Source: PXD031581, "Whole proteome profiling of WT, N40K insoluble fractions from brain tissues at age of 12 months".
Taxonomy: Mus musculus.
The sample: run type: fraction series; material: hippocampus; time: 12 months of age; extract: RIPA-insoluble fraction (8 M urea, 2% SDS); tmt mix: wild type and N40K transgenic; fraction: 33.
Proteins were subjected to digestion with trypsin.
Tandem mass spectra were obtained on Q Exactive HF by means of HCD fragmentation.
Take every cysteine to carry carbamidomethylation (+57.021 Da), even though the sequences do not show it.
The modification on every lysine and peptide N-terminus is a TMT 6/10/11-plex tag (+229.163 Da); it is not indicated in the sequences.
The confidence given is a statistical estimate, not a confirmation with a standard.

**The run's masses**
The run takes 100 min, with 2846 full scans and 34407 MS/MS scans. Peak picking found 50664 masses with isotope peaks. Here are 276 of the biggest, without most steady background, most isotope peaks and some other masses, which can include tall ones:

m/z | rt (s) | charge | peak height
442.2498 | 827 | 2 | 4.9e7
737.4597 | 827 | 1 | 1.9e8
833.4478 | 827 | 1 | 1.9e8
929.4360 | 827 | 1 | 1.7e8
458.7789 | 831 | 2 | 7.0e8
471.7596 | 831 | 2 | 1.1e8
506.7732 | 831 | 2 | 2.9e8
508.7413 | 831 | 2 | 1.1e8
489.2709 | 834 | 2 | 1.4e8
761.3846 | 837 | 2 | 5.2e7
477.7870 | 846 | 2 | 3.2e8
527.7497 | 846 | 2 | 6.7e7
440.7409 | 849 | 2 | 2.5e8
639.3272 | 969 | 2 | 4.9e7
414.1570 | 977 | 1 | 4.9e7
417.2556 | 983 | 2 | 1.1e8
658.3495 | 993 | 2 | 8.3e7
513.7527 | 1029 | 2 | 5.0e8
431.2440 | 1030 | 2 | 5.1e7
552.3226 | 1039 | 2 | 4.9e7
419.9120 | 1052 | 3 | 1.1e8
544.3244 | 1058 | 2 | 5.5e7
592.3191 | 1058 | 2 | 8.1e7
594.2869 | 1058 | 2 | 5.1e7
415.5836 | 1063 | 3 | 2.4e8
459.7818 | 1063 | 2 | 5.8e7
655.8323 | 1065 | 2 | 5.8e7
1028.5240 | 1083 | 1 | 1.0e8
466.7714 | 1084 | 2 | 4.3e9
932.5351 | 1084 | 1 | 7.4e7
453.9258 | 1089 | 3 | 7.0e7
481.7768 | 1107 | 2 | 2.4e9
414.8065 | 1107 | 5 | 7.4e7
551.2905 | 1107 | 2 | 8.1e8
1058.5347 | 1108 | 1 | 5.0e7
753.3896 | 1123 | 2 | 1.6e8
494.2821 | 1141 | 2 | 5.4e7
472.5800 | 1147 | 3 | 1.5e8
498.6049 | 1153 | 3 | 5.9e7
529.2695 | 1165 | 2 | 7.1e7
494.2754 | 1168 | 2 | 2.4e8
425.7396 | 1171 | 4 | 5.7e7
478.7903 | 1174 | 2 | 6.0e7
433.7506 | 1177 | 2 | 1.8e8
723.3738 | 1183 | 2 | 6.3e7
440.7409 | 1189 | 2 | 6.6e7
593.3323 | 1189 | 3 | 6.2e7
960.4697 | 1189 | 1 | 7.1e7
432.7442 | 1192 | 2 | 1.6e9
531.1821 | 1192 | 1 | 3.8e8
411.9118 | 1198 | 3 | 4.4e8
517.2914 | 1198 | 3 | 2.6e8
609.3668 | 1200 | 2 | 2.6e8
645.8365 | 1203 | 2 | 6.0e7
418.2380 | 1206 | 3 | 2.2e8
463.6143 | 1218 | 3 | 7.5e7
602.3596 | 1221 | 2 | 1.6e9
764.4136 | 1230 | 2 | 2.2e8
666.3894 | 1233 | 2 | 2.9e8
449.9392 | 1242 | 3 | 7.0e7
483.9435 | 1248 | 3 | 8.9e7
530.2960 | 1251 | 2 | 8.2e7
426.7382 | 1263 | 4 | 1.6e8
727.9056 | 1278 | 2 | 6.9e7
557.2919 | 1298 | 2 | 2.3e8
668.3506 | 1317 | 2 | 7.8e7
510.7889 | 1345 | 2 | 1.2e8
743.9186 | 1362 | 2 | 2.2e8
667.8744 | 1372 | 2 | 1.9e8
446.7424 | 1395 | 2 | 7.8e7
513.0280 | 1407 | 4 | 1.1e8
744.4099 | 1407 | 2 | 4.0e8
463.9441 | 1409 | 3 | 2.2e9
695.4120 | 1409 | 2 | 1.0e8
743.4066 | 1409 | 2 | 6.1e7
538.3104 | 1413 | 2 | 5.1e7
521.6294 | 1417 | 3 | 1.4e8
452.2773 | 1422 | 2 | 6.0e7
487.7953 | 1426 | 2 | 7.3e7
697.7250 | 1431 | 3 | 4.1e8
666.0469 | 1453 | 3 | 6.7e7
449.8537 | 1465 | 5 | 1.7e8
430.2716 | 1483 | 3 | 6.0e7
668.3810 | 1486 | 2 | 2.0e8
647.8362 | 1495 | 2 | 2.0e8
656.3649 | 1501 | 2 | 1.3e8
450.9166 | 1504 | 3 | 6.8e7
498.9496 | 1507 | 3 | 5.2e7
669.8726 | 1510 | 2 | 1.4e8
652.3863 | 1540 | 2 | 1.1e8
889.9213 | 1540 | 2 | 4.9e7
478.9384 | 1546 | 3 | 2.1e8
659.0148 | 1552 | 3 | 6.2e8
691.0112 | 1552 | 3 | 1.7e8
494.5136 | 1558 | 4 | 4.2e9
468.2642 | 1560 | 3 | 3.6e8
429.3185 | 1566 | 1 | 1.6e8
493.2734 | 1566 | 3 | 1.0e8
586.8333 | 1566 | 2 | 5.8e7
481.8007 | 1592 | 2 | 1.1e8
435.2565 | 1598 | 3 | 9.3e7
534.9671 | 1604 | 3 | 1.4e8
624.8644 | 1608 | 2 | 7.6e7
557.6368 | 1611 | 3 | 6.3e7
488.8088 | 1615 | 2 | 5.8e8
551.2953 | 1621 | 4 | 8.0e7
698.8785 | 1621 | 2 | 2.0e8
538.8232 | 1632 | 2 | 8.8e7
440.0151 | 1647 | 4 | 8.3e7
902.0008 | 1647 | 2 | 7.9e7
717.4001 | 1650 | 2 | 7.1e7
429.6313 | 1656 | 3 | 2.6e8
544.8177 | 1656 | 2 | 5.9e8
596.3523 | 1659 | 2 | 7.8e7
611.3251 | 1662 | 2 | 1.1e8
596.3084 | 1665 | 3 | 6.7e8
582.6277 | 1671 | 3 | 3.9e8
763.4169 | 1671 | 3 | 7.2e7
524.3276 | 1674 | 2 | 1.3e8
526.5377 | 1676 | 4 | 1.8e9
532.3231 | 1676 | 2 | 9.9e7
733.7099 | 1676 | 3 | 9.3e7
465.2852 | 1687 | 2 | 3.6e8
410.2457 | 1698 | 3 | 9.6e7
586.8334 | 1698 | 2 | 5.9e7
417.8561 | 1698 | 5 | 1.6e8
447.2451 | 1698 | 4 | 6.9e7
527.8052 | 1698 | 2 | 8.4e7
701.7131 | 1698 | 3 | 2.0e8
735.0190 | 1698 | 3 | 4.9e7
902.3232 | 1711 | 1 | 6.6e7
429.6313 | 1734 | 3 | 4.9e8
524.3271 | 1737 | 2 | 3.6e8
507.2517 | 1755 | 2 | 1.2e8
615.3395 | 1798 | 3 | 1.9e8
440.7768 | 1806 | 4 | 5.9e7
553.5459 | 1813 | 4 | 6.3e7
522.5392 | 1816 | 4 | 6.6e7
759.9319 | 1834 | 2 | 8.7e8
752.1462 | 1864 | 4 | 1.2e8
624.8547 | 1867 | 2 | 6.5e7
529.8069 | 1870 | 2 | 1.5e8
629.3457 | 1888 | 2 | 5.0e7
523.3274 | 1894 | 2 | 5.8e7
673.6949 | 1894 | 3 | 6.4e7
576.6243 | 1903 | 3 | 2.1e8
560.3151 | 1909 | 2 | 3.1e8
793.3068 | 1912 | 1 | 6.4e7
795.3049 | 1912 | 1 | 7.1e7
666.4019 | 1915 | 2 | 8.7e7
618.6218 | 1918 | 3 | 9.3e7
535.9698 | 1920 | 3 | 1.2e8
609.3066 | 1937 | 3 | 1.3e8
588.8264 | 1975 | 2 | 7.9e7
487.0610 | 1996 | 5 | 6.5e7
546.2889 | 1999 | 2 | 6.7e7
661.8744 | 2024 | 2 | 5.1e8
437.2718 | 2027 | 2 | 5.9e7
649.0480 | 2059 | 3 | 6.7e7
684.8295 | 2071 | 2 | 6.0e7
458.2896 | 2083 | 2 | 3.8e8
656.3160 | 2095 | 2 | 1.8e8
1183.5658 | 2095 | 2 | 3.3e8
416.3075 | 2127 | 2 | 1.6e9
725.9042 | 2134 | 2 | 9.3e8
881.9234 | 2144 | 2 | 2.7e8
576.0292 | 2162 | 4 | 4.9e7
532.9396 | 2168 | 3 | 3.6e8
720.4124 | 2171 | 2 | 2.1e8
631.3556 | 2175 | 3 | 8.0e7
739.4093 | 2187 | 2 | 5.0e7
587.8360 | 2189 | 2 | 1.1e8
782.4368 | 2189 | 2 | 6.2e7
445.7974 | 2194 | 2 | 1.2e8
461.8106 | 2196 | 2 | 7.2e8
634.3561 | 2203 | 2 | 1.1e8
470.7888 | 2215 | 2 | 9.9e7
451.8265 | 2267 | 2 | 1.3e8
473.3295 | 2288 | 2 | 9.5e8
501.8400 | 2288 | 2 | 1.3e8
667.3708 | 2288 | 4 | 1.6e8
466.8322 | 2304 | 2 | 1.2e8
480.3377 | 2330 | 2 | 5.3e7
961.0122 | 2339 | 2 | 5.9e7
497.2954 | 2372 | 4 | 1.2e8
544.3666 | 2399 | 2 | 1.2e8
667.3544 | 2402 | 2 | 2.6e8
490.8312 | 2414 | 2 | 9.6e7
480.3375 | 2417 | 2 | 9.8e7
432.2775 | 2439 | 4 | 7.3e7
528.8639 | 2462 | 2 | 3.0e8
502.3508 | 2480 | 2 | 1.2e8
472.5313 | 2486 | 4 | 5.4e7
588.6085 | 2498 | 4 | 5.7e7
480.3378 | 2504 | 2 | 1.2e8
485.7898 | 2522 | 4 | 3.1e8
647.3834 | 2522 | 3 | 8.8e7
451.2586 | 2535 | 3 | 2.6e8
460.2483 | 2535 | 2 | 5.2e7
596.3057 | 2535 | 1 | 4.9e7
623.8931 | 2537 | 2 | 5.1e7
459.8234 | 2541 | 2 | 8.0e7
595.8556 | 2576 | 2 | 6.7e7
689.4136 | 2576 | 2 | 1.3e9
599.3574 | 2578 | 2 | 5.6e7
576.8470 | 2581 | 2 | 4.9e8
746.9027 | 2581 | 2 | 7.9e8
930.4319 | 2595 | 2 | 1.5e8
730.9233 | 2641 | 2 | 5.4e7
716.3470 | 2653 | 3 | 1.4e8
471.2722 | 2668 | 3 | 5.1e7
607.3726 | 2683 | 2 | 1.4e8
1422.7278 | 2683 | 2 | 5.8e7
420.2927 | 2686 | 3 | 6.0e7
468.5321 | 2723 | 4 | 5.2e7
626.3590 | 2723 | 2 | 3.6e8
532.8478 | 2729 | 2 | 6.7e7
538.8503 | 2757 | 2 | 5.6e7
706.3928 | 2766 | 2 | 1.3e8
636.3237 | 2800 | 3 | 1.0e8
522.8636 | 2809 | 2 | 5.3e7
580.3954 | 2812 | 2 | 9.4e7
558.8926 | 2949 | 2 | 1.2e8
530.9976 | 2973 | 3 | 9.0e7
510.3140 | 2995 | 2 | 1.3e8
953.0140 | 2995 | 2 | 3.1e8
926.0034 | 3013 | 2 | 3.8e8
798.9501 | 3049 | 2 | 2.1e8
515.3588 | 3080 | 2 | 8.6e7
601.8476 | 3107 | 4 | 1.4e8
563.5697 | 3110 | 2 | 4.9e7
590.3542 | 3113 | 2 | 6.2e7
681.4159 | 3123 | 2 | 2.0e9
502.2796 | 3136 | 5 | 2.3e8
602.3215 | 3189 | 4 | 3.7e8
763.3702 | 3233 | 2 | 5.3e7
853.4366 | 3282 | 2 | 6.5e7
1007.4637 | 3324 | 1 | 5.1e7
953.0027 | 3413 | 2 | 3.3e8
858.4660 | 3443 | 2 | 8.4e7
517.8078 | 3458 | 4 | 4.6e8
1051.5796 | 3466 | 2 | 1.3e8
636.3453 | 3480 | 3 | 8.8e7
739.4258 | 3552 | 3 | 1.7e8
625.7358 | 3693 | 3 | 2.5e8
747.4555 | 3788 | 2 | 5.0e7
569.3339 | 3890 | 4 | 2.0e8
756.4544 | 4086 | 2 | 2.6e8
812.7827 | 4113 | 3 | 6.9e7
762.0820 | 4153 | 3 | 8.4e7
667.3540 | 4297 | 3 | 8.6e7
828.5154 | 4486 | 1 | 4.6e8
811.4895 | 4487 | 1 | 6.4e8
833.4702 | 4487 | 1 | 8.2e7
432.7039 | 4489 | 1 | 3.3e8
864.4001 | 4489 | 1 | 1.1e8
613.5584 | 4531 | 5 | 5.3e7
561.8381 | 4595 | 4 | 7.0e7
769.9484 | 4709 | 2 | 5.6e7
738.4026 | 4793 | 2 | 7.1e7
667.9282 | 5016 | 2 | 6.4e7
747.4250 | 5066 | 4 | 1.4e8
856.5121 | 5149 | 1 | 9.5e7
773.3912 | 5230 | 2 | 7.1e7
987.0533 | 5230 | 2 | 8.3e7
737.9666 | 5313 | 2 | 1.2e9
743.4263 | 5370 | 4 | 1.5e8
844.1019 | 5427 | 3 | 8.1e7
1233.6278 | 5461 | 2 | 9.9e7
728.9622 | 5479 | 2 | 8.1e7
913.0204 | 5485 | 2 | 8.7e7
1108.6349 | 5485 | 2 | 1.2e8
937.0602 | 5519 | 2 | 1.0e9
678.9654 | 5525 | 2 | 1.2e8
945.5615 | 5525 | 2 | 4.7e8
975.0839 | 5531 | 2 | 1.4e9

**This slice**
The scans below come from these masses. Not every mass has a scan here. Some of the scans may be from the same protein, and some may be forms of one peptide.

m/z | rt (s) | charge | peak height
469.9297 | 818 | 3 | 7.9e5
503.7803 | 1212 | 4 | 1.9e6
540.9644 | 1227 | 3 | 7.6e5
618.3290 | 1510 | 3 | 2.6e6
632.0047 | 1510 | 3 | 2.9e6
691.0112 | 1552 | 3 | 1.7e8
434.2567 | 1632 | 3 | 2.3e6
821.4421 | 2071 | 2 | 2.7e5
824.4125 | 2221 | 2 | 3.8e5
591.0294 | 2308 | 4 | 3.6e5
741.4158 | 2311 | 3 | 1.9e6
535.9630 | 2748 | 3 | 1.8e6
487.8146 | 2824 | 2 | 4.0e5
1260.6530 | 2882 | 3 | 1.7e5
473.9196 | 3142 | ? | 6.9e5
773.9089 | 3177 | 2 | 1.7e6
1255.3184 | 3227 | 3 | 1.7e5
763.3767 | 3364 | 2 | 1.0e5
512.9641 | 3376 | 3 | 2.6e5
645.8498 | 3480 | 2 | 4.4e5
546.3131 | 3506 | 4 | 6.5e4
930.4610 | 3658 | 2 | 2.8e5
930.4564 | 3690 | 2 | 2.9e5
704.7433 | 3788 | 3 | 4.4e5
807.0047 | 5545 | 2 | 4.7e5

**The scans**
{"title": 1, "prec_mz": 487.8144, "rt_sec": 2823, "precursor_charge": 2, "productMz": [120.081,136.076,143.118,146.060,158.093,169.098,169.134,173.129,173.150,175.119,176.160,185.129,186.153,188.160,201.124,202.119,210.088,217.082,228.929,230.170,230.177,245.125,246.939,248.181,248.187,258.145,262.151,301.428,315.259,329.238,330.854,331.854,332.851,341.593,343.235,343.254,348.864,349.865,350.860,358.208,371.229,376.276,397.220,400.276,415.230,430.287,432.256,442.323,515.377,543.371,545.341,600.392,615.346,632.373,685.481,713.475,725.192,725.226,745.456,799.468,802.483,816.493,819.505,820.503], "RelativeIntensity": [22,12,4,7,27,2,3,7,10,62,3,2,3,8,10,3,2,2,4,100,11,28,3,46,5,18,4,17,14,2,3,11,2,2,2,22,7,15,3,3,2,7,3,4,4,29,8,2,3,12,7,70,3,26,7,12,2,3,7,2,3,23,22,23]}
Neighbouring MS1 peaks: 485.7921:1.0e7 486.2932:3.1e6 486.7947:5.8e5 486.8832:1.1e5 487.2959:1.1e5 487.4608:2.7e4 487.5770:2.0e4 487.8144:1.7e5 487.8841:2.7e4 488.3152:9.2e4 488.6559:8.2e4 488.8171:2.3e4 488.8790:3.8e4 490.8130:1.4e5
Top candidate: LSLGLSR (high)
Source protein: PDZ and LIM domain protein 7 (Pdlim7, Q3TJD7)
Interpreted peaks:
* 175.119 = y(1)
* 262.151 = y(2)
* 432.256 = y(4)
* 545.341 = y(5)
* 632.373 = y(6)
* 343.254 = b(1)
* 430.287 = b(2)
* 543.371 = b(3)
* 600.392 = b(4)
* 713.475 = b(5)
* 158.093 = y(1)-NH3
* 245.125 = y(2)-NH3
* 358.208 = y(3)-NH3
* 415.230 = y(4)-NH3
* 615.346 = y(6)-NH3
* 315.259 = a(1)
* 515.377 = a(3)
* 685.481 = a(5)
* 173.129 = int. SL-CO
* 201.124 = int. SL
* 258.145 = int. SLG
* 371.229 = int. SLGL
* 230.170 = whole tag

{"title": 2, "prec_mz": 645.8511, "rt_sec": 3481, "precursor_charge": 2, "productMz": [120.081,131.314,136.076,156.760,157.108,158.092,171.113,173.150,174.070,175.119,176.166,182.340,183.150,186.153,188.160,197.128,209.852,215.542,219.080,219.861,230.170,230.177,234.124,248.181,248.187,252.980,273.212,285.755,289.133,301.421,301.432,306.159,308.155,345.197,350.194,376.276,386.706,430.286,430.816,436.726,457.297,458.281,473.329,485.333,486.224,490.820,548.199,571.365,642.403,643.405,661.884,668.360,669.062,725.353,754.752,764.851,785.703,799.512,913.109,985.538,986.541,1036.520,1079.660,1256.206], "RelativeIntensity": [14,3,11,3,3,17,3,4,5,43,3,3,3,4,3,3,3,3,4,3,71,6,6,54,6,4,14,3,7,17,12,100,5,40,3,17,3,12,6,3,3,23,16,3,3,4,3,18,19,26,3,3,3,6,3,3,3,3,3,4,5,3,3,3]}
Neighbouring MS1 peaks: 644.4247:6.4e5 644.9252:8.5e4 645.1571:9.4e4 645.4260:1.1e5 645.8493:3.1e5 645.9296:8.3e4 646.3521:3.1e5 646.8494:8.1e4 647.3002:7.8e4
Top candidate: DILAVEDMR (very high)
Source protein: Ubiquitin carboxyl-terminal hydrolase 25 (Usp25, P57080)
Interpreted peaks:
* 175.119 = y(1)
* 306.159 = y(2)
* 345.197 = b(1)
* 458.281 = b(2)
* 571.365 = b(3)
* 642.403 = b(4)
* 985.538 = b(7)
* 157.108 = y(1)-H2O
* 158.092 = y(1)-NH3
* 289.133 = y(2)-NH3
* 430.286 = a(2)
* 171.113 = int. AV
* 230.170 = whole tag
* 986.541 = b(7) iso1

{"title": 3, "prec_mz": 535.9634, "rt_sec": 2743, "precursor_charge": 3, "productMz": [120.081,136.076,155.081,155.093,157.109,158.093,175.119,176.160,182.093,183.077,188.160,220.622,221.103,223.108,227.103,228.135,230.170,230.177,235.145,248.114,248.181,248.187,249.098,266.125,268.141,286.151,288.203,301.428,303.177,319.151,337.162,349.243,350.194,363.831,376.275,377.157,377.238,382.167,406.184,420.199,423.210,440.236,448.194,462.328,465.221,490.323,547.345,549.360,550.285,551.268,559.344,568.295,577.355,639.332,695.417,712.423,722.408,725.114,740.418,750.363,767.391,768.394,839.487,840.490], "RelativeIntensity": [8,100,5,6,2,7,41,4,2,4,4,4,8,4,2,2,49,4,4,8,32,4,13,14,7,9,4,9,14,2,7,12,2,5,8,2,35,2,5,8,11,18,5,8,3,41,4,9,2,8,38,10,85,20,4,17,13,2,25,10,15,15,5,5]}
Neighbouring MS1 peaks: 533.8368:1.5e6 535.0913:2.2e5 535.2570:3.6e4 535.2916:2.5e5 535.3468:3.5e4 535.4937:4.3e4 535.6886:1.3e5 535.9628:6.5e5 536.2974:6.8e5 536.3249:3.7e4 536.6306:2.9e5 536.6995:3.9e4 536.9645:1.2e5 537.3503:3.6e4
Top candidate: FLSYVQAQHQR (very high)
Source protein: 2-methoxy-6-polyprenyl-1,4-benzoquinol methylase, mitochondrial (Coq5, Q9CXI0)
Interpreted peaks:
* 175.119 = y(1)
* 303.177 = y(2)
* 440.236 = y(3)
* 220.622 = y(3)^2+
* 568.295 = y(4)
* 639.332 = y(5)
* 767.391 = y(6)
* 377.238 = b(1)
* 490.323 = b(2)
* 577.355 = b(3)
* 740.418 = b(4)
* 839.487 = b(5)
* 157.109 = y(1)-H2O
* 158.093 = y(1)-NH3
* 286.151 = y(2)-NH3
* 423.210 = y(3)-NH3
* 550.285 = y(4)-H2O
* 551.268 = y(4)-NH3
* 750.363 = y(6)-NH3
* 559.344 = b(3)-H2O
* 722.408 = b(4)-H2O
* 349.243 = a(1)
* 462.328 = a(2)
* 549.360 = a(3)
* 712.423 = a(4)
* 228.135 = int. VQ
* 266.125 = int. QH
* 337.162 = int. AQH
* 465.221 = int. QAQH
* 120.081 = imm. F
* 136.076 = imm. Y
* 230.170 = whole tag

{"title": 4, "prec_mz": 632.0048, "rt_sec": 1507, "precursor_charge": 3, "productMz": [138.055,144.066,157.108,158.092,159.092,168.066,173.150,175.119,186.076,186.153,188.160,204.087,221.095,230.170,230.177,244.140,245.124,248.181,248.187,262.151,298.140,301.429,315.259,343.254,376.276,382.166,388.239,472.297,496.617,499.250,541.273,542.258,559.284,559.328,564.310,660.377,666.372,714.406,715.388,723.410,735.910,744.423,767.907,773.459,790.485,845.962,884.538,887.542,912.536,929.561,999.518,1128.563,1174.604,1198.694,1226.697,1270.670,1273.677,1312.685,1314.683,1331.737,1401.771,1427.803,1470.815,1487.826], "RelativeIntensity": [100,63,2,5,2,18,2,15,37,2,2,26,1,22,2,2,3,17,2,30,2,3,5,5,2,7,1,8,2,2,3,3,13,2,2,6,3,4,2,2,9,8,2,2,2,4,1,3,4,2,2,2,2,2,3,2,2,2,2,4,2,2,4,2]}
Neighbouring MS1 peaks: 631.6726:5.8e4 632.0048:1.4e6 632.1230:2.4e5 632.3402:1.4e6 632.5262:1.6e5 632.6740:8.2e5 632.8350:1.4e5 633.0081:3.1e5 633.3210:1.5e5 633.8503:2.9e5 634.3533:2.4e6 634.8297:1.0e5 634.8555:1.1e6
Top candidate: LESTLRPAESR plus O-linked sugar of composition HexNAc2 (+406.159 Da), site not determined (high)
Source protein: Peptidyl-glycine alpha-amidating monooxygenase (Pam, P97467)
Interpreted peaks:
* 175.119 = y(1)
* 262.151 = y(2)
* 559.284 = y(5)
* 715.388 = y(6)
* 343.254 = b(1)
* 472.297 = b(2)
* 559.328 = b(3)
* 660.377 = b(4)
* 773.459 = b(5)
* 929.561 = b(6)
* 1226.697 = b(9)
* 157.108 = y(1)-H2O
* 158.092 = y(1)-NH3
* 244.140 = y(2)-H2O
* 245.124 = y(2)-NH3
* 541.273 = y(5)-H2O
* 542.258 = y(5)-NH3
* 999.518 = y(9)-NH3
* 1128.563 = y(10)-NH3
* 912.536 = b(6)-NH3
* 315.259 = a(1)
* 1198.694 = a(9)
* 138.055 = HexNAc fragment oxonium
* 144.066 = HexNAc fragment oxonium
* 168.066 = HexNAc-2H2O oxonium
* 186.076 = HexNAc-H2O oxonium
* 204.087 = HexNAc oxonium
* 496.617 = Y0^3+
* 564.310 = Y1^3+
* 744.423 = Y0^2+
* 845.962 = Y1^2+
* 1487.826 = Y0
* 298.140 = int. PAE
* 230.170 = whole tag

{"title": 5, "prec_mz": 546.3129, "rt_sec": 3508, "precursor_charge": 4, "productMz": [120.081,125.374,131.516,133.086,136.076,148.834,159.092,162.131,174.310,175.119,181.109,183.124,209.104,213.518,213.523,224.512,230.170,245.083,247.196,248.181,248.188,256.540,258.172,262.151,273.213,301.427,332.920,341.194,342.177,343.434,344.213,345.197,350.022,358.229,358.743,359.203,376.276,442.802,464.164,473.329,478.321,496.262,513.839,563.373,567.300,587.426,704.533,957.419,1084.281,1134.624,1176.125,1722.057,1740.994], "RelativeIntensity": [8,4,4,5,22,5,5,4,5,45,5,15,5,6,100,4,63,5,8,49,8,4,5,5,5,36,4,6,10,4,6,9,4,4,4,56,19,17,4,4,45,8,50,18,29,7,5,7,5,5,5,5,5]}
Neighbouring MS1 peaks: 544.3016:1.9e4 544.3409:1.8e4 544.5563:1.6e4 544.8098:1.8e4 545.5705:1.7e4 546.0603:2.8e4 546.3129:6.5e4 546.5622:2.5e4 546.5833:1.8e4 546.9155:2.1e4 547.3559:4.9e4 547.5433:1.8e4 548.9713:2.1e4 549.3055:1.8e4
Top candidate: KPSIAAVVGSMDAHPSR selected as M+1 (very high)
Source protein: Protein argonaute-3 (Ago3, Q8CJF9)
Interpreted peaks:
* 175.119 = y(1)
* 262.151 = y(2)
* 359.203 = y(3)
* 496.262 = y(4)
* 567.300 = y(5)
* 957.419 = y(9)
* 587.426 = b(1)
* 442.802 = b(4)^2+
* 478.321 = b(5)^2+
* 513.839 = b(6)^2+
* 563.373 = b(7)^2+
* 341.194 = y(3)-H2O
* 342.177 = y(3)-NH3
* 230.170 = whole tag

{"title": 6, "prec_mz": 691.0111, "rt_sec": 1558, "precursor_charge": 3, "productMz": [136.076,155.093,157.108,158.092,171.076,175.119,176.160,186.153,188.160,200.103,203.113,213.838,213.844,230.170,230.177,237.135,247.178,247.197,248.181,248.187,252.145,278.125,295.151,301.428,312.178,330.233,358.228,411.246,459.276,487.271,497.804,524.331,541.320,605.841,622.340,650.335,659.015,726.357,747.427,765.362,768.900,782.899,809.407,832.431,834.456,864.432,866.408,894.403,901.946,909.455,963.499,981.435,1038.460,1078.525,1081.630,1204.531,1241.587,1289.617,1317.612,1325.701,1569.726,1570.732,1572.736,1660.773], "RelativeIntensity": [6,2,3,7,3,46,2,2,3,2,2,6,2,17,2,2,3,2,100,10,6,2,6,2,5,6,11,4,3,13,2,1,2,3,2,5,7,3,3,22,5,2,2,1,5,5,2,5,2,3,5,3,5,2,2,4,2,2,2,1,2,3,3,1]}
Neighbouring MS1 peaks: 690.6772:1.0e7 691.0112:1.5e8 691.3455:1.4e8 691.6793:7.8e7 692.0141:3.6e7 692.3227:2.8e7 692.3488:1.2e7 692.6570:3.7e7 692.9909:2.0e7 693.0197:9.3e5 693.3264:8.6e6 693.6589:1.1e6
Top candidate: no reliable match

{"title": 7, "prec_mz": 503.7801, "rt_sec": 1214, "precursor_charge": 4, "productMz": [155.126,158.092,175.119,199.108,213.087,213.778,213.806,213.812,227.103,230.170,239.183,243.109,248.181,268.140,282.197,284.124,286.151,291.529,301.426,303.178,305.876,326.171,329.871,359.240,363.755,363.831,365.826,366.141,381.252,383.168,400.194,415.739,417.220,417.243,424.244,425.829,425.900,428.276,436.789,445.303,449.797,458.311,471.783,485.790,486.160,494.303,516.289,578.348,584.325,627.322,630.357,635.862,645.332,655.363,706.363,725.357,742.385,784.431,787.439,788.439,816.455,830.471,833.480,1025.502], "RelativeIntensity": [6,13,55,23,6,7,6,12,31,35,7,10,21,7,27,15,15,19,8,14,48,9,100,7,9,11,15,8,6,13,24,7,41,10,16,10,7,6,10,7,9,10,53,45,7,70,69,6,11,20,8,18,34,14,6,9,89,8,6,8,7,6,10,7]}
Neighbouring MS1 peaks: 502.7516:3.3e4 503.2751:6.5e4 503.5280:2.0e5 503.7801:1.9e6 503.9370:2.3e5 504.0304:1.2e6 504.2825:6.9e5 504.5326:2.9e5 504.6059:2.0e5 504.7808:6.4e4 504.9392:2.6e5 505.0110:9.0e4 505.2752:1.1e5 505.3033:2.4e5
Top candidate: RKEDPADPEVNQR (very high)
Source protein: KN motif and ankyrin repeat domain-containing protein 2 (Kank2, Q8BX02)
Interpreted peaks:
* 175.119 = y(1)
* 303.178 = y(2)
* 417.220 = y(3)
* 516.289 = y(4)
* 645.332 = y(5)
* 742.385 = y(6)
* 1025.502 = y(9)
* 436.789 = b(3)^2+
* 291.529 = b(3)^3+
* 494.303 = b(4)^2+
* 329.871 = b(4)^3+
* 578.348 = b(6)^2+
* 635.862 = b(7)^2+
* 424.244 = b(7)^3+
* 158.092 = y(1)-NH3
* 286.151 = y(2)-NH3
* 400.194 = y(3)-NH3
* 627.322 = y(5)-H2O
* 725.357 = y(6)-NH3
* 363.755 = b(2)-NH3^2+
* 428.276 = b(3)-NH3^2+
* 485.790 = b(4)-NH3^2+
* 199.108 = int. PE-CO
* 213.087 = int. DP
* 227.103 = int. PE
* 243.109 = int. NQ
* 284.124 = int. DPA
* 326.171 = int. PEV
* 230.170 = whole tag

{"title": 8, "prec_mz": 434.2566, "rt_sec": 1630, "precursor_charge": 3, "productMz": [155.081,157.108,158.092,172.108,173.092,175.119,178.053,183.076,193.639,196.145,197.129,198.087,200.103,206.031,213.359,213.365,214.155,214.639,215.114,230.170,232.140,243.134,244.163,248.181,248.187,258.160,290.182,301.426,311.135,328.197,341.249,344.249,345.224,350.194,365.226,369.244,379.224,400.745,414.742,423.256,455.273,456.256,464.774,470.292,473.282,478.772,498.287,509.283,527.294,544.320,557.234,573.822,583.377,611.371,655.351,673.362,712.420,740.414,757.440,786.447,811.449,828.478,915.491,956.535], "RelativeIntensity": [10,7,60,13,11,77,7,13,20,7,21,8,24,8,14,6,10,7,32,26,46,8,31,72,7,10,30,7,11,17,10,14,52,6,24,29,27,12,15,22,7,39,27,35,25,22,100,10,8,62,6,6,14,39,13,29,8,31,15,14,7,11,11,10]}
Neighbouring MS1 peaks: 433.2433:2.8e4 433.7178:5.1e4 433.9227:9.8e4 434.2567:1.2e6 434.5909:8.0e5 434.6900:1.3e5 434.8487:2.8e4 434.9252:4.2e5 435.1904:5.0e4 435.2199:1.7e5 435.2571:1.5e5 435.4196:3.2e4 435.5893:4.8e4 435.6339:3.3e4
Top candidate: RELEAQLGR (very high)
Source protein: Centrosomal protein CCDC61 (Ccdc61, Q3UJV1)
Interpreted peaks:
* 175.119 = y(1)
* 232.140 = y(2)
* 345.224 = y(3)
* 473.282 = y(4)
* 544.320 = y(5)
* 673.362 = y(6)
* 786.447 = y(7)
* 915.491 = y(8)
* 193.639 = b(1)^2+
* 258.160 = b(2)^2+
* 757.440 = b(4)
* 379.224 = b(4)^2+
* 828.478 = b(5)
* 414.742 = b(5)^2+
* 956.535 = b(6)
* 478.772 = b(6)^2+
* 157.108 = y(1)-H2O
* 158.092 = y(1)-NH3
* 215.114 = y(2)-NH3
* 328.197 = y(3)-NH3
* 455.273 = y(4)-H2O
* 456.256 = y(4)-NH3
* 527.294 = y(5)-NH3
* 655.351 = y(6)-H2O
* 498.287 = b(2)-NH3
* 611.371 = b(3)-NH3
* 740.414 = b(4)-NH3
* 811.449 = b(5)-NH3
* 172.108 = int. AQ-CO
* 200.103 = int. AQ
* 243.134 = int. EL
* 230.170 = whole tag

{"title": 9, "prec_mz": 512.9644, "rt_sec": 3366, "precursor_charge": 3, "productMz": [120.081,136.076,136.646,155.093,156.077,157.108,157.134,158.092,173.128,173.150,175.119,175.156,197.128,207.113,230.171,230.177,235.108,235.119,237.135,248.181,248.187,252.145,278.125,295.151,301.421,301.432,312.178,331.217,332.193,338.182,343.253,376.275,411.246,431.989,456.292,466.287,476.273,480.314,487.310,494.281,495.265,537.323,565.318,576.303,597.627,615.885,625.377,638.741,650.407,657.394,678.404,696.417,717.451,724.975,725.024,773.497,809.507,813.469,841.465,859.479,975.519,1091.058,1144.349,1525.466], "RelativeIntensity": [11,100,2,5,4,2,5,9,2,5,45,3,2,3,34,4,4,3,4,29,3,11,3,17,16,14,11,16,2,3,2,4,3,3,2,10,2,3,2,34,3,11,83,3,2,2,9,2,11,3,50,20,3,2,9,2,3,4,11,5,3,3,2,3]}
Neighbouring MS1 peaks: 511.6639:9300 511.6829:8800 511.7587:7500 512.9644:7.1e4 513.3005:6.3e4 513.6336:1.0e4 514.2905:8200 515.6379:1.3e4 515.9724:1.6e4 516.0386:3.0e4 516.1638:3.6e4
Top candidate: TYALYAITVHR (very high)
Source protein: Sorting nexin-13 (Snx13, Q6PHS6)
Interpreted peaks:
* 175.119 = y(1)
* 312.178 = y(2)
* 411.246 = y(3)
* 625.377 = y(5)
* 696.417 = y(6)
* 859.479 = y(7)
* 331.217 = b(1)
* 494.281 = b(2)
* 565.318 = b(3)
* 678.404 = b(4)
* 841.465 = b(5)
* 157.108 = y(1)-H2O
* 158.092 = y(1)-NH3
* 295.151 = y(2)-NH3
* 495.265 = y(4)-NH3
* 476.273 = b(2)-H2O
* 466.287 = a(2)
* 537.323 = a(3)
* 650.407 = a(4)
* 813.469 = a(5)
* 207.113 = int. YA-CO
* 235.108 = int. YA
* 237.135 = int. VH
* 338.182 = int. TVH
* 136.076 = imm. Y
* 230.171 = whole tag

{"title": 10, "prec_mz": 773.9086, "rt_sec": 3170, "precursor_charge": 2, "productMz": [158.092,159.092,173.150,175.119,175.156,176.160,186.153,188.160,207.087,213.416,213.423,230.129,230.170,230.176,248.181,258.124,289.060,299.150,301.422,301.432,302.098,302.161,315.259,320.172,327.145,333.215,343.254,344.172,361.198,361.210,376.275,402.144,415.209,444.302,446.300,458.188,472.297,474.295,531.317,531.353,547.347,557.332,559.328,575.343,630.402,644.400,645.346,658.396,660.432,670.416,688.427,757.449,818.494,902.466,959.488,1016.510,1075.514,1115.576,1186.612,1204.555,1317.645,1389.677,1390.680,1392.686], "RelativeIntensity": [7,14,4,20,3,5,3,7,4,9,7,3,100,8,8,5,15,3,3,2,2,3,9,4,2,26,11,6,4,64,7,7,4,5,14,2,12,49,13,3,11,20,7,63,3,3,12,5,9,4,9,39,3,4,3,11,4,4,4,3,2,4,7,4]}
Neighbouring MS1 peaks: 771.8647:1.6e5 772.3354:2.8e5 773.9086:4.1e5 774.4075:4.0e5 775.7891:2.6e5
Top candidate: LESVDEGGVAWR (very high)
Source protein: SH3 and multiple ankyrin repeat domains protein 1 (Shank1, D3YZU1)
Interpreted peaks:
* 175.119 = y(1)
* 361.198 = y(2)
* 645.346 = y(6)
* 1075.514 = y(10)
* 1204.555 = y(11)
* 343.254 = b(1)
* 472.297 = b(2)
* 559.328 = b(3)
* 658.396 = b(4)
* 902.466 = b(6)
* 959.488 = b(7)
* 1016.510 = b(8)
* 1115.576 = b(9)
* 1186.612 = b(10)
* 158.092 = y(1)-NH3
* 344.172 = y(2)-NH3
* 415.209 = y(3)-NH3
* 315.259 = a(1)
* 444.302 = a(2)
* 630.402 = a(4)
* 302.098 = int. DEG
* 159.092 = imm. W
* 230.170 = whole tag

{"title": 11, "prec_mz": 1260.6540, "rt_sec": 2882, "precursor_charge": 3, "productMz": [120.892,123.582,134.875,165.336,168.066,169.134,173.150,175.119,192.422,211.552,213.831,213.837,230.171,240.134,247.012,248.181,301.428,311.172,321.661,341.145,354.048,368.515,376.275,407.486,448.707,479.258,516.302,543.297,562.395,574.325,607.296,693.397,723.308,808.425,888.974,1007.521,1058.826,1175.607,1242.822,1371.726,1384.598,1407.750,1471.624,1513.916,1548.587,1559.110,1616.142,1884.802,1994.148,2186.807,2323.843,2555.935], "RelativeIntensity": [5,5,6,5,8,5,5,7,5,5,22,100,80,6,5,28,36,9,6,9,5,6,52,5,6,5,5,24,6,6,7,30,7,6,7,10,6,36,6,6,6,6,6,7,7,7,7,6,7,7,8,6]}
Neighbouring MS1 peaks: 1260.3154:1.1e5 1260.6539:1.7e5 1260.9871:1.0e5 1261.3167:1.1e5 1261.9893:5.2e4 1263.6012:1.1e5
Top candidate: M[+15.9949]TEPSSVNPRPAAASVVQPENPVPAAQDTTDK selected as M+1 (low)
Source protein: KN motif and ankyrin repeat domain-containing protein 2 (Kank2, Q8BX02), if the peptide is right
Interpreted peaks:
* 376.275 = y(1)
* 693.397 = y(4)
* 808.425 = y(5)
* 1007.521 = y(7)
* 1175.607 = y(9)
* 1371.726 = y(11)
* 607.296 = b(3)
* 543.297 = b(3)-CH4SO
* 240.134 = int. PAA
* 311.172 = int. VNP
* 341.145 = int. PEN
* 230.171 = whole tag

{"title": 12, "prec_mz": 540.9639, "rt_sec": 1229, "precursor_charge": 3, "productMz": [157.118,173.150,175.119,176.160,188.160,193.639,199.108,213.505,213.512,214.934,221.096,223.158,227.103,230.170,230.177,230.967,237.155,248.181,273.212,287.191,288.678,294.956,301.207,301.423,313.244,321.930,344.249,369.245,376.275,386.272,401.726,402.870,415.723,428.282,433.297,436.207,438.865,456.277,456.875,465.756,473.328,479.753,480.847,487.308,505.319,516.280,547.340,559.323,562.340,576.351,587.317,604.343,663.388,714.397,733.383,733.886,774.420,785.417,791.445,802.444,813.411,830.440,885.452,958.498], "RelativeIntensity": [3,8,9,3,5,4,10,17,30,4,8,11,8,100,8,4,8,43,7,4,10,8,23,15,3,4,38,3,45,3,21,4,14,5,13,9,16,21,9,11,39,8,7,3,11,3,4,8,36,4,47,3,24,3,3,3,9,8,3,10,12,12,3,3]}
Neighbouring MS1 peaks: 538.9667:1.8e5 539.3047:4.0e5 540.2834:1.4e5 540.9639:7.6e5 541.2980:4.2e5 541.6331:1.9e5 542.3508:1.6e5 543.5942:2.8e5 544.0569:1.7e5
Top candidate: RSMPEQTGEK (very high)
Source protein: Large ribosomal subunit protein eL30 (Rpl30, P62889)
Interpreted peaks:
* 376.275 = y(1)
* 505.319 = y(2)
* 562.340 = y(3)
* 663.388 = y(4)
* 791.445 = y(5)
* 386.272 = b(1)
* 193.639 = b(1)^2+
* 237.155 = b(2)^2+
* 604.343 = b(3)
* 830.440 = b(5)
* 415.723 = b(5)^2+
* 958.498 = b(6)
* 479.753 = b(6)^2+
* 487.308 = y(2)-H2O
* 774.420 = y(5)-NH3
* 456.277 = b(2)-NH3
* 587.317 = b(3)-NH3
* 813.411 = b(5)-NH3
* 576.351 = a(3)
* 802.444 = a(5)
* 230.170 = whole tag

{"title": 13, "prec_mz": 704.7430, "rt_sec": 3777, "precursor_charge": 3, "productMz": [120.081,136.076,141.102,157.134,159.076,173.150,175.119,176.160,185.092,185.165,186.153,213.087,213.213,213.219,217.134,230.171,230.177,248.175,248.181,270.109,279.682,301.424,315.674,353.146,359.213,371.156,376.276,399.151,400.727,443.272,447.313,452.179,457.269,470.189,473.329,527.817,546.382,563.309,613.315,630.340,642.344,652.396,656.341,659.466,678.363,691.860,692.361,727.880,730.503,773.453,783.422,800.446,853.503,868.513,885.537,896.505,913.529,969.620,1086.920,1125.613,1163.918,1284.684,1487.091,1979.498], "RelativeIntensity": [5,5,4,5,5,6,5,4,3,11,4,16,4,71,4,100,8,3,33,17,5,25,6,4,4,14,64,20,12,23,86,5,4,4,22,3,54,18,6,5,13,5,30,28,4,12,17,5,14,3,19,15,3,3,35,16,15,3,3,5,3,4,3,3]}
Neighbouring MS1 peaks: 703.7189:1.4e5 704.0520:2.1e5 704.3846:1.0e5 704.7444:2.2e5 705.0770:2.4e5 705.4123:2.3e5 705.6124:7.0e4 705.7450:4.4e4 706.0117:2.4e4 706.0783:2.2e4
Top candidate: ERDLGIPDGEAALVAK (very high)
Source protein: KN motif and ankyrin repeat domain-containing protein 2 (Kank2, Q8BX02)
Interpreted peaks:
* 376.276 = y(1)
* 447.313 = y(2)
* 546.382 = y(3)
* 659.466 = y(4)
* 730.503 = y(5)
* 359.213 = b(1)
* 630.340 = b(3)
* 315.674 = b(3)^2+
* 800.446 = b(5)
* 400.727 = b(5)^2+
* 913.529 = b(6)
* 457.269 = b(6)^2+
* 1125.613 = b(8)
* 563.309 = b(8)^2+
* 656.341 = b(10)^2+
* 691.860 = b(11)^2+
* 613.315 = b(3)-NH3
* 783.422 = b(5)-NH3
* 896.505 = b(6)-NH3
* 885.537 = a(6)
* 185.092 = int. PD-CO
* 213.087 = int. PD
* 270.109 = int. PDG
* 399.151 = int. PDGE
* 470.189 = int. PDGEA
* 230.171 = whole tag
* 692.361 = b(11)^2+ iso1

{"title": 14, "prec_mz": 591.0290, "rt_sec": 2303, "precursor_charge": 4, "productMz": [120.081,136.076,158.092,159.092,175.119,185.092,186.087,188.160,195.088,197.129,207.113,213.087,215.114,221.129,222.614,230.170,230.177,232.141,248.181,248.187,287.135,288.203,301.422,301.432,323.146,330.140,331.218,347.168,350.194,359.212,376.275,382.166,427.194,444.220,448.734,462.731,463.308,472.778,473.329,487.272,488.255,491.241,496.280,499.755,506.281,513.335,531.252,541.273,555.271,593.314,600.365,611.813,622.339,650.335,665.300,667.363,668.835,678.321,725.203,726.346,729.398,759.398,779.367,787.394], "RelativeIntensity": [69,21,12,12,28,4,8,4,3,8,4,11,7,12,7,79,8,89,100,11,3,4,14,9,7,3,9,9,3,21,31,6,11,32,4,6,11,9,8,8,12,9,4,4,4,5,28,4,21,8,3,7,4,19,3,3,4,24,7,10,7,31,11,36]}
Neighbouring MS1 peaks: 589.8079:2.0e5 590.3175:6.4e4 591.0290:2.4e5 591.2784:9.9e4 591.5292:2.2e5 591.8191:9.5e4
Top candidate: EFSGHHGQINDMTFSPDGR (very high)
Source protein: WD repeat domain 36 (Wdr36, Q3TAQ9)
Interpreted peaks:
* 175.119 = y(1)
* 232.141 = y(2)
* 347.168 = y(3)
* 444.220 = y(4)
* 222.614 = y(4)^2+
* 531.252 = y(5)
* 678.321 = y(6)
* 779.367 = y(7)
* 359.212 = b(1)
* 506.281 = b(2)
* 593.314 = b(3)
* 650.335 = b(4)
* 787.394 = b(5)
* 462.731 = b(6)^2+
* 491.241 = b(7)^2+
* 555.271 = b(8)^2+
* 611.813 = b(9)^2+
* 668.835 = b(10)^2+
* 726.346 = b(11)^2+
* 158.092 = y(1)-NH3
* 215.114 = y(2)-NH3
* 330.140 = y(3)-NH3
* 427.194 = y(4)-NH3
* 331.218 = a(1)
* 622.339 = a(4)
* 759.398 = a(5)
* 185.092 = int. SP
* 186.087 = int. GQ
* 195.088 = int. GH
* 213.087 = int. PD
* 323.146 = int. HGQ
* 120.081 = imm. F
* 230.170 = whole tag

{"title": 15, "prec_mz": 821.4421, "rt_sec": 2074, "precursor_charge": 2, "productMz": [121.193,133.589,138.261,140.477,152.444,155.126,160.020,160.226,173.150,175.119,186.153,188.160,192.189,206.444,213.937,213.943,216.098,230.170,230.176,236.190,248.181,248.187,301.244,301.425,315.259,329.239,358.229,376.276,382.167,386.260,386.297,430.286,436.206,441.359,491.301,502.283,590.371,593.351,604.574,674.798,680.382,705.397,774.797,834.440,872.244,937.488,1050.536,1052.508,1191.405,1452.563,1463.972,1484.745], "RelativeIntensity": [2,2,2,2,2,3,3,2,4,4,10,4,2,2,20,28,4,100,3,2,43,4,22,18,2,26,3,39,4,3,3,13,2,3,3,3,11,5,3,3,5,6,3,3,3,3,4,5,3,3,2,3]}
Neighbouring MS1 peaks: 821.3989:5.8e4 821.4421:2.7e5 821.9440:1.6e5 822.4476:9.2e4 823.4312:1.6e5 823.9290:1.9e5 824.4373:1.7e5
Top candidate: VTYSQEDVDK (very high)
Source protein: Cytosolic phospholipase A2 beta (Pla2g4b, P0C871)
Interpreted peaks:
* 376.276 = y(1)
* 491.301 = y(2)
* 590.371 = y(3)
* 705.397 = y(4)
* 834.440 = y(5)
* 329.239 = b(1)
* 430.286 = b(2)
* 593.351 = b(3)
* 680.382 = b(4)
* 937.488 = b(6)
* 1052.508 = b(7)
* 301.244 = a(1)
* 230.170 = whole tag

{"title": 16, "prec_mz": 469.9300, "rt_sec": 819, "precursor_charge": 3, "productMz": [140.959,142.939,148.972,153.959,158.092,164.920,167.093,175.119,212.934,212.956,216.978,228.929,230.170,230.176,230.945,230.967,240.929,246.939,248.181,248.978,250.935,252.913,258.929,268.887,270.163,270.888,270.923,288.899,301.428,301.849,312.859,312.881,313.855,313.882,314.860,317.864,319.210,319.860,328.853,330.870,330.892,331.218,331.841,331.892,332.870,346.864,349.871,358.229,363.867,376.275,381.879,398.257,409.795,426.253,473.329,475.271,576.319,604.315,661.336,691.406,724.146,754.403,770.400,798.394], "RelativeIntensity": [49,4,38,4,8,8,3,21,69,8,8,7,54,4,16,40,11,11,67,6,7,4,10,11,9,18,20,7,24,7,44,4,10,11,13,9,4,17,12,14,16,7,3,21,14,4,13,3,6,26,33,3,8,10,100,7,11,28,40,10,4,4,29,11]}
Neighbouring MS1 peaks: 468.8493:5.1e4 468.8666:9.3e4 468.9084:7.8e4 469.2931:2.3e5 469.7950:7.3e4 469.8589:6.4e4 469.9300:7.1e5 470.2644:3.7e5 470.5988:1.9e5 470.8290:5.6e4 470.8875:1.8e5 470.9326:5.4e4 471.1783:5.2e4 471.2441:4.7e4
Top candidate: TSGEGHHPK (very high)
Source protein: Protein phosphatase 1 regulatory subunit 1B (Ppp1r1b, Q60829)
Interpreted peaks:
* 376.275 = y(1)
* 473.329 = y(2)
* 331.218 = b(1)
* 475.271 = b(3)
* 604.315 = b(4)
* 661.336 = b(5)
* 798.394 = b(6)
* 576.319 = a(4)
* 770.400 = a(6)
* 230.170 = whole tag

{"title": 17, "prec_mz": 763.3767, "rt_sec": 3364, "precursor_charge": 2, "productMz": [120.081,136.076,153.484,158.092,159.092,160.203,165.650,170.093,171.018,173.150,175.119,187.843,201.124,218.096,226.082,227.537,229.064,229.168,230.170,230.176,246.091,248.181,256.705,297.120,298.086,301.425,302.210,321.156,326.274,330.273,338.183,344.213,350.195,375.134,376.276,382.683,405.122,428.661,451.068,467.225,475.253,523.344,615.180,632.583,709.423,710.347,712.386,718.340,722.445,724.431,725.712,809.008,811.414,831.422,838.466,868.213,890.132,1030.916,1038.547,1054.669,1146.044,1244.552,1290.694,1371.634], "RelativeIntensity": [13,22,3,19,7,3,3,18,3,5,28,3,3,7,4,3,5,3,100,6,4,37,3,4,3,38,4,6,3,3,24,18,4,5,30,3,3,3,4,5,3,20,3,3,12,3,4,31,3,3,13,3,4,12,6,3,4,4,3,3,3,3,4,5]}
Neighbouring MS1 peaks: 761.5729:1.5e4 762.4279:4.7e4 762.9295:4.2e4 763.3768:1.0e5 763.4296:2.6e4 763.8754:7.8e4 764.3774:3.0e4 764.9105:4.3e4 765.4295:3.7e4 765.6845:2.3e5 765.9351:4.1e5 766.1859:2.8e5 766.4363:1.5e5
Top candidate: NMQDLVEEYR (high)
Source protein: Keratin, type II cytoskeletal 1 (Krt1, P04104) (or a close relative), a common contaminant
Interpreted peaks:
* 175.119 = y(1)
* 338.183 = y(2)
* 467.225 = y(3)
* 344.213 = b(1)
* 475.253 = b(2)
* 718.340 = b(4)
* 831.422 = b(5)
* 158.092 = y(1)-NH3
* 321.156 = y(2)-NH3
* 375.134 = int. MQD
* 136.076 = imm. Y
* 230.170 = whole tag

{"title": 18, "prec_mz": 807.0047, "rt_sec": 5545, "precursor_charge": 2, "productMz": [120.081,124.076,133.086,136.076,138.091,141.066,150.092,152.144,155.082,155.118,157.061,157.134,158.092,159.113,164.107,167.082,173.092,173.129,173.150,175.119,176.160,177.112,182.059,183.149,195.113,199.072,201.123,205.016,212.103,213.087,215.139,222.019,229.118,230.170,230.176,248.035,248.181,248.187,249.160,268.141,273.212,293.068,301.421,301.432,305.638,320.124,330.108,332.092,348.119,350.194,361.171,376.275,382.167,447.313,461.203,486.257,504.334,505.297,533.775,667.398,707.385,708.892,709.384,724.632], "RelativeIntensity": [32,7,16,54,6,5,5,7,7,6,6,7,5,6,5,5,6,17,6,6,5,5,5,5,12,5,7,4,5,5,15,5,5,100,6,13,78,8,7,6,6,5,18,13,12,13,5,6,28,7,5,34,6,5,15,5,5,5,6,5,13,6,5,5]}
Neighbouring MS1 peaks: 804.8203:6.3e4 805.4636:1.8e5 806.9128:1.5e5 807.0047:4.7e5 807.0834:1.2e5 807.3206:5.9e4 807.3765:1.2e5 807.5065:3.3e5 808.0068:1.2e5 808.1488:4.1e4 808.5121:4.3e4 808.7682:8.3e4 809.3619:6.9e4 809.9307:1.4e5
Top candidate: no reliable match

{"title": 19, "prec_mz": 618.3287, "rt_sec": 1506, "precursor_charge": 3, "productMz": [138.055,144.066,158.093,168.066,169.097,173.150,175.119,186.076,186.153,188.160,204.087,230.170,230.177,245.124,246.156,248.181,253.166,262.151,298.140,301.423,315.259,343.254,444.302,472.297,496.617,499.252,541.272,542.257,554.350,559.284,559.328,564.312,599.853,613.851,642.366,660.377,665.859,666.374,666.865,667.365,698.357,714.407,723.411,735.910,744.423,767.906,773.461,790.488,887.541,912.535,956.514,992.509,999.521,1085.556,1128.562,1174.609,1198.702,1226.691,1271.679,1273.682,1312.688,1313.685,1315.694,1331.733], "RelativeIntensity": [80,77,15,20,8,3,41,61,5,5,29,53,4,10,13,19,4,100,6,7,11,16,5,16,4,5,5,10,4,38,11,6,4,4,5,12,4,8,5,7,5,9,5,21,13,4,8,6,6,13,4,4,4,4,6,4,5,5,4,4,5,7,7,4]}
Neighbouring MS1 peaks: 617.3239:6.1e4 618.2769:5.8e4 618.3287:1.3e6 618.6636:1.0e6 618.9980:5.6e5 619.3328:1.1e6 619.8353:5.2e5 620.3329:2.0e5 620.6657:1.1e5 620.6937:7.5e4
Top candidate: LESTLRPAESR with O-linked sugar of composition HexNAc1Hex1 (+365.132 Da); the site is not settled (high)
Source protein: Peptidyl-glycine alpha-amidating monooxygenase (Pam, P97467)
Interpreted peaks:
* 175.119 = y(1)
* 262.151 = y(2)
* 559.284 = y(5)
* 343.254 = b(1)
* 472.297 = b(2)
* 559.328 = b(3)
* 660.377 = b(4)
* 773.461 = b(5)
* 1226.691 = b(9)
* 613.851 = b(9)^2+
* 158.093 = y(1)-NH3
* 245.124 = y(2)-NH3
* 541.272 = y(5)-H2O
* 542.257 = y(5)-NH3
* 698.357 = y(6)-NH3
* 999.521 = y(9)-NH3
* 1128.562 = y(10)-NH3
* 642.366 = b(4)-H2O
* 912.535 = b(6)-NH3
* 315.259 = a(1)
* 444.302 = a(2)
* 1198.702 = a(9)
* 138.055 = HexNAc fragment oxonium
* 144.066 = HexNAc fragment oxonium
* 168.066 = HexNAc-2H2O oxonium
* 186.076 = HexNAc-H2O oxonium
* 204.087 = HexNAc oxonium
* 496.617 = Y0^3+
* 564.312 = Y1^3+
* 744.423 = Y0^2+
* 169.097 = int. PA
* 298.140 = int. PAE
* 230.170 = whole tag

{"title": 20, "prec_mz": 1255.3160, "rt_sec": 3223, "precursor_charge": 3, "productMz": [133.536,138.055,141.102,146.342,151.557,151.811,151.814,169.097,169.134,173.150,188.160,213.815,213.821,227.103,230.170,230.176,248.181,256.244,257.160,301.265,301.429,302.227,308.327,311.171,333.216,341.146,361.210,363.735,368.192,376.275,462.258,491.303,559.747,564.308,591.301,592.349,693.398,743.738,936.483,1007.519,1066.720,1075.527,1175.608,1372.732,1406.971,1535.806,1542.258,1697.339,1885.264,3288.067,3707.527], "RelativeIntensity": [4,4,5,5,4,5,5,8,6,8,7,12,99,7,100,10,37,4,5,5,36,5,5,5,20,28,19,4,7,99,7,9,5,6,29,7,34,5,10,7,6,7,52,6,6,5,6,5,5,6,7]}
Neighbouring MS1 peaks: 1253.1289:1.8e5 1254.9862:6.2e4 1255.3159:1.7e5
Top candidate: MTEPSSVNPRPAAASVVQPENPVPAAQDTTDK selected as M+1 (low); MTEPSSVNPRPAAASVVQPEN[+0.9840]PVPAAQDTTDK (very low); MTEPSSVNPRPAAASVVQ[+0.9840]PENPVPAAQDTTDK (very low)
Either deamidation, or the instrument picked a heavier isotope.
Source protein: KN motif and ankyrin repeat domain-containing protein 2 (Kank2, Q8BX02)
Interpreted peaks for the leading candidate:
* 376.275 = y(1)
* 491.303 = y(2)
* 592.349 = y(3)
* 693.398 = y(4)
* 936.483 = y(6)
* 1007.519 = y(7)
* 1175.608 = y(9)
* 361.210 = b(1)
* 462.258 = b(2)
* 591.301 = b(3)
* 1075.527 = b(8)
* 333.216 = a(1)
* 311.171 = int. VNP
* 341.146 = int. PEN
* 368.192 = int. PAAQ
* 230.170 = whole tag

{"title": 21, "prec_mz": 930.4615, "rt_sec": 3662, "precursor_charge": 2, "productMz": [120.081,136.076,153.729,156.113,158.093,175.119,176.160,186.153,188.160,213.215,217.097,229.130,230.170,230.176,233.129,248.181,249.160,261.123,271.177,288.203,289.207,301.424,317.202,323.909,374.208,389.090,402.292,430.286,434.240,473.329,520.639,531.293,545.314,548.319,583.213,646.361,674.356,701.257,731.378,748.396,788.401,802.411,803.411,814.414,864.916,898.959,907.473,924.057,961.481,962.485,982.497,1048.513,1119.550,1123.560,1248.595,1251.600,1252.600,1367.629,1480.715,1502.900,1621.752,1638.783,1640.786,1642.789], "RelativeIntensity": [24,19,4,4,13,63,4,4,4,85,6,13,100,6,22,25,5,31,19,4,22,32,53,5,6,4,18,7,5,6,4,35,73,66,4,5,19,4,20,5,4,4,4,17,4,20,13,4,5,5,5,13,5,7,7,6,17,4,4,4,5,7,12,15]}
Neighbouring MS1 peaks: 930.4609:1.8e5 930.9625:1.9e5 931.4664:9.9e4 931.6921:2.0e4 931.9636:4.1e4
Top candidate: SIDEGM[+15.9949]FSAEPYLR (very high)
Source protein: SH3 and multiple ankyrin repeat domains protein 1 (Shank1, D3YZU1)
Interpreted peaks:
* 175.119 = y(1)
* 288.203 = y(2)
* 548.319 = y(4)
* 748.396 = y(6)
* 982.497 = y(8)
* 317.202 = b(1)
* 430.286 = b(2)
* 545.314 = b(3)
* 674.356 = b(4)
* 731.378 = b(5)
* 158.093 = y(1)-NH3
* 271.177 = y(2)-NH3
* 434.240 = y(3)-NH3
* 531.293 = y(4)-NH3
* 1251.600 = y(11)-CH4SO
* 814.414 = b(6)-CH4SO
* 961.481 = b(7)-CH4SO
* 1048.513 = b(8)-CH4SO
* 1119.550 = b(9)-CH4SO
* 1248.595 = b(10)-CH4SO
* 289.207 = a(1)
* 402.292 = a(2)
* 646.361 = a(4)
* 233.129 = int. PY-CO
* 261.123 = int. PY
* 374.208 = int. PYL
* 120.081 = imm. F
* 136.076 = imm. Y
* 230.170 = whole tag
* 962.485 = b(7)-CH4SO iso1

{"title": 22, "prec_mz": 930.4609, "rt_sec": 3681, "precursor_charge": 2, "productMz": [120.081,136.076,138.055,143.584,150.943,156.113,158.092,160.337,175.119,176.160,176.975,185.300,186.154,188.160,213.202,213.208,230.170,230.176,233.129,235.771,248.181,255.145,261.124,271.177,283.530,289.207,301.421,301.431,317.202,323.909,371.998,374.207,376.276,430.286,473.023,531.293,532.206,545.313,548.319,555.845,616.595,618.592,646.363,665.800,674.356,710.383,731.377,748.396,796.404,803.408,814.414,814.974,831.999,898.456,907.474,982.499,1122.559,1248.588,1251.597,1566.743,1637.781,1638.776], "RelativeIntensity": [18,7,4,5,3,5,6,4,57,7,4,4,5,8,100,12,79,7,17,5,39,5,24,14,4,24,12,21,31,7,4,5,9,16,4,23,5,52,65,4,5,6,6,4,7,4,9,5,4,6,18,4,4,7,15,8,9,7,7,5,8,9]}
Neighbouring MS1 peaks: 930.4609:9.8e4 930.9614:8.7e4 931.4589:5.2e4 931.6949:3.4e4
Same precursor as scan 21 and at about the same time. Recurring here: scan 21's b(2), b(3), b(4), b(5), y(1), y(4), y(6) and y(8).
Top candidate: SIDEGM[+15.9949]FSAEPYLR (very high)
Source protein: SH3 and multiple ankyrin repeat domains protein 1 (Shank1, D3YZU1)
Interpreted peaks:
* 175.119 = y(1)
* 548.319 = y(4)
* 748.396 = y(6)
* 982.499 = y(8)
* 317.202 = b(1)
* 430.286 = b(2)
* 545.313 = b(3)
* 674.356 = b(4)
* 731.377 = b(5)
* 158.092 = y(1)-NH3
* 271.177 = y(2)-NH3
* 531.293 = y(4)-NH3
* 1122.559 = y(10)-CH4SO
* 1251.597 = y(11)-CH4SO
* 814.414 = b(6)-CH4SO
* 1248.588 = b(10)-CH4SO
* 289.207 = a(1)
* 646.363 = a(4)
* 898.456 = p-CH4SO^2+
* 374.207 = int. PYL
* 120.081 = imm. F
* 136.076 = imm. Y
* 230.170 = whole tag

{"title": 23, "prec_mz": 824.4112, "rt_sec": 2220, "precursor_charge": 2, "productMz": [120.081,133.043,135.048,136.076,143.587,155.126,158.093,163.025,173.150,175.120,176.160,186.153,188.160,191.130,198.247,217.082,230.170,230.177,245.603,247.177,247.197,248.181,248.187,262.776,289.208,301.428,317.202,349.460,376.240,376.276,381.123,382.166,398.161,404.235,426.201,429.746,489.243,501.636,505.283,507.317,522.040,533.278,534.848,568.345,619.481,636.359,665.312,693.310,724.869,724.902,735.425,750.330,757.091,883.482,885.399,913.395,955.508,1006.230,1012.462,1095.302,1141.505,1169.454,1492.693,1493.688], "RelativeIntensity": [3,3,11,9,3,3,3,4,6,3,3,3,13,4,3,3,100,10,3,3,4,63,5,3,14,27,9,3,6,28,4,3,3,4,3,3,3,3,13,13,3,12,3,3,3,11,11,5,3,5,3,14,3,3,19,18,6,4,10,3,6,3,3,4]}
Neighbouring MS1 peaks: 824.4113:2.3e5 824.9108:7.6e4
Top candidate: SSECGYVEMK (very high)
Source protein: Multiple epidermal growth factor-like domains protein 10 (Megf10, Q6DIB5)
Interpreted peaks:
* 376.276 = y(1)
* 507.317 = y(2)
* 636.359 = y(3)
* 735.425 = y(4)
* 955.508 = y(6)
* 317.202 = b(1)
* 404.235 = b(2)
* 533.278 = b(3)
* 693.310 = b(4)
* 750.330 = b(5)
* 913.395 = b(6)
* 1012.462 = b(7)
* 1141.505 = b(8)
* 289.208 = a(1)
* 376.240 = a(2)
* 505.283 = a(3)
* 665.312 = a(4)
* 885.399 = a(6)
* 381.123 = int. CGY
* 133.043 = imm. C(cam)
* 136.076 = imm. Y
* 230.170 = whole tag

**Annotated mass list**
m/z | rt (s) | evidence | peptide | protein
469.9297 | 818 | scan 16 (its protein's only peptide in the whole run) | TSGEGHHPK | Ppp1r1b (rests on one peptide)
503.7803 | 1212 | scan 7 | RKEDPADPEVNQR | Kank2
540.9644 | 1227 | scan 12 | RSMPEQTGEK | Rpl30
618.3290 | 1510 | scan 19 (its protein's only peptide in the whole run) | LESTLRPAESR plus O-linked sugar of composition HexNAc1Hex1 (+365.132 Da), site not determined | Pam (rests on one peptide)
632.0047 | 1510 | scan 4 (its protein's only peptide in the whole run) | LESTLRPAESR plus O-linked sugar of composition HexNAc2 (+406.159 Da), site not determined | Pam (rests on one peptide)
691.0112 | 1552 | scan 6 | no label | -
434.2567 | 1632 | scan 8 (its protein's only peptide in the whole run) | RELEAQLGR | Ccdc61 (rests on one peptide)
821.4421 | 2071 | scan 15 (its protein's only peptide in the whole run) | VTYSQEDVDK | Pla2g4b (rests on one peptide)
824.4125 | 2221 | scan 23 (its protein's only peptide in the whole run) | SSECGYVEMK | Megf10 (rests on one peptide)
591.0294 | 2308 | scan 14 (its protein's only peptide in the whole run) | EFSGHHGQINDMTFSPDGR | Wdr36 (rests on one peptide)
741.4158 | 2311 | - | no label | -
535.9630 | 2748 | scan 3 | FLSYVQAQHQR | Coq5
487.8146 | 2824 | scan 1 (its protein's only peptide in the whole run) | LSLGLSR | Pdlim7 (rests on one peptide)
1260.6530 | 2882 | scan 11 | M[+15.9949]TEPSSVNPRPAAASVVQPENPVPAAQDTTDK selected as M+1 (uncertain) | Kank2, if the peptide is right
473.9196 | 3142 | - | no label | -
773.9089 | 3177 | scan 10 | LESVDEGGVAWR | Shank1
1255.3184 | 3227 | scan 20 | MTEPSSVNPRPAAASVVQPENPVPAAQDTTDK selected as M+1 (uncertain) | Kank2
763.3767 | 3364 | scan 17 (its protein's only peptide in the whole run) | NMQDLVEEYR | Krt1 (or a close relative), a contaminant (rests on one peptide)
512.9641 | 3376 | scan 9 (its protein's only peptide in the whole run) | TYALYAITVHR | Snx13 (rests on one peptide)
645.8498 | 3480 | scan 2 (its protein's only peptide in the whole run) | DILAVEDMR | Usp25 (rests on one peptide)
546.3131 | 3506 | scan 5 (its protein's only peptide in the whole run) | KPSIAAVVGSMDAHPSR selected as M+1 | Ago3 (rests on one peptide)
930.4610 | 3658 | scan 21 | SIDEGM[+15.9949]FSAEPYLR | Shank1
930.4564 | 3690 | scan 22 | SIDEGM[+15.9949]FSAEPYLR | Shank1
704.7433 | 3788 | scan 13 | ERDLGIPDGEAALVAK | Kank2
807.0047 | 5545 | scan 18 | no label | -

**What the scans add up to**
- Scans 7, 13 and 20: 3 peptides of KN motif and ankyrin repeat domain-containing protein 2 (Kank2, Q8BX02). These scans cover residues 275-290, 420-451 and 478-490 of its 843 residues. Scan 11 may belong here too.
- Scans 10, 21 and 22: 2 peptides of SH3 and multiple ankyrin repeat domains protein 1 (Shank1, D3YZU1). These scans cover residues 702-713 and 1291-1304 of its 2167 residues.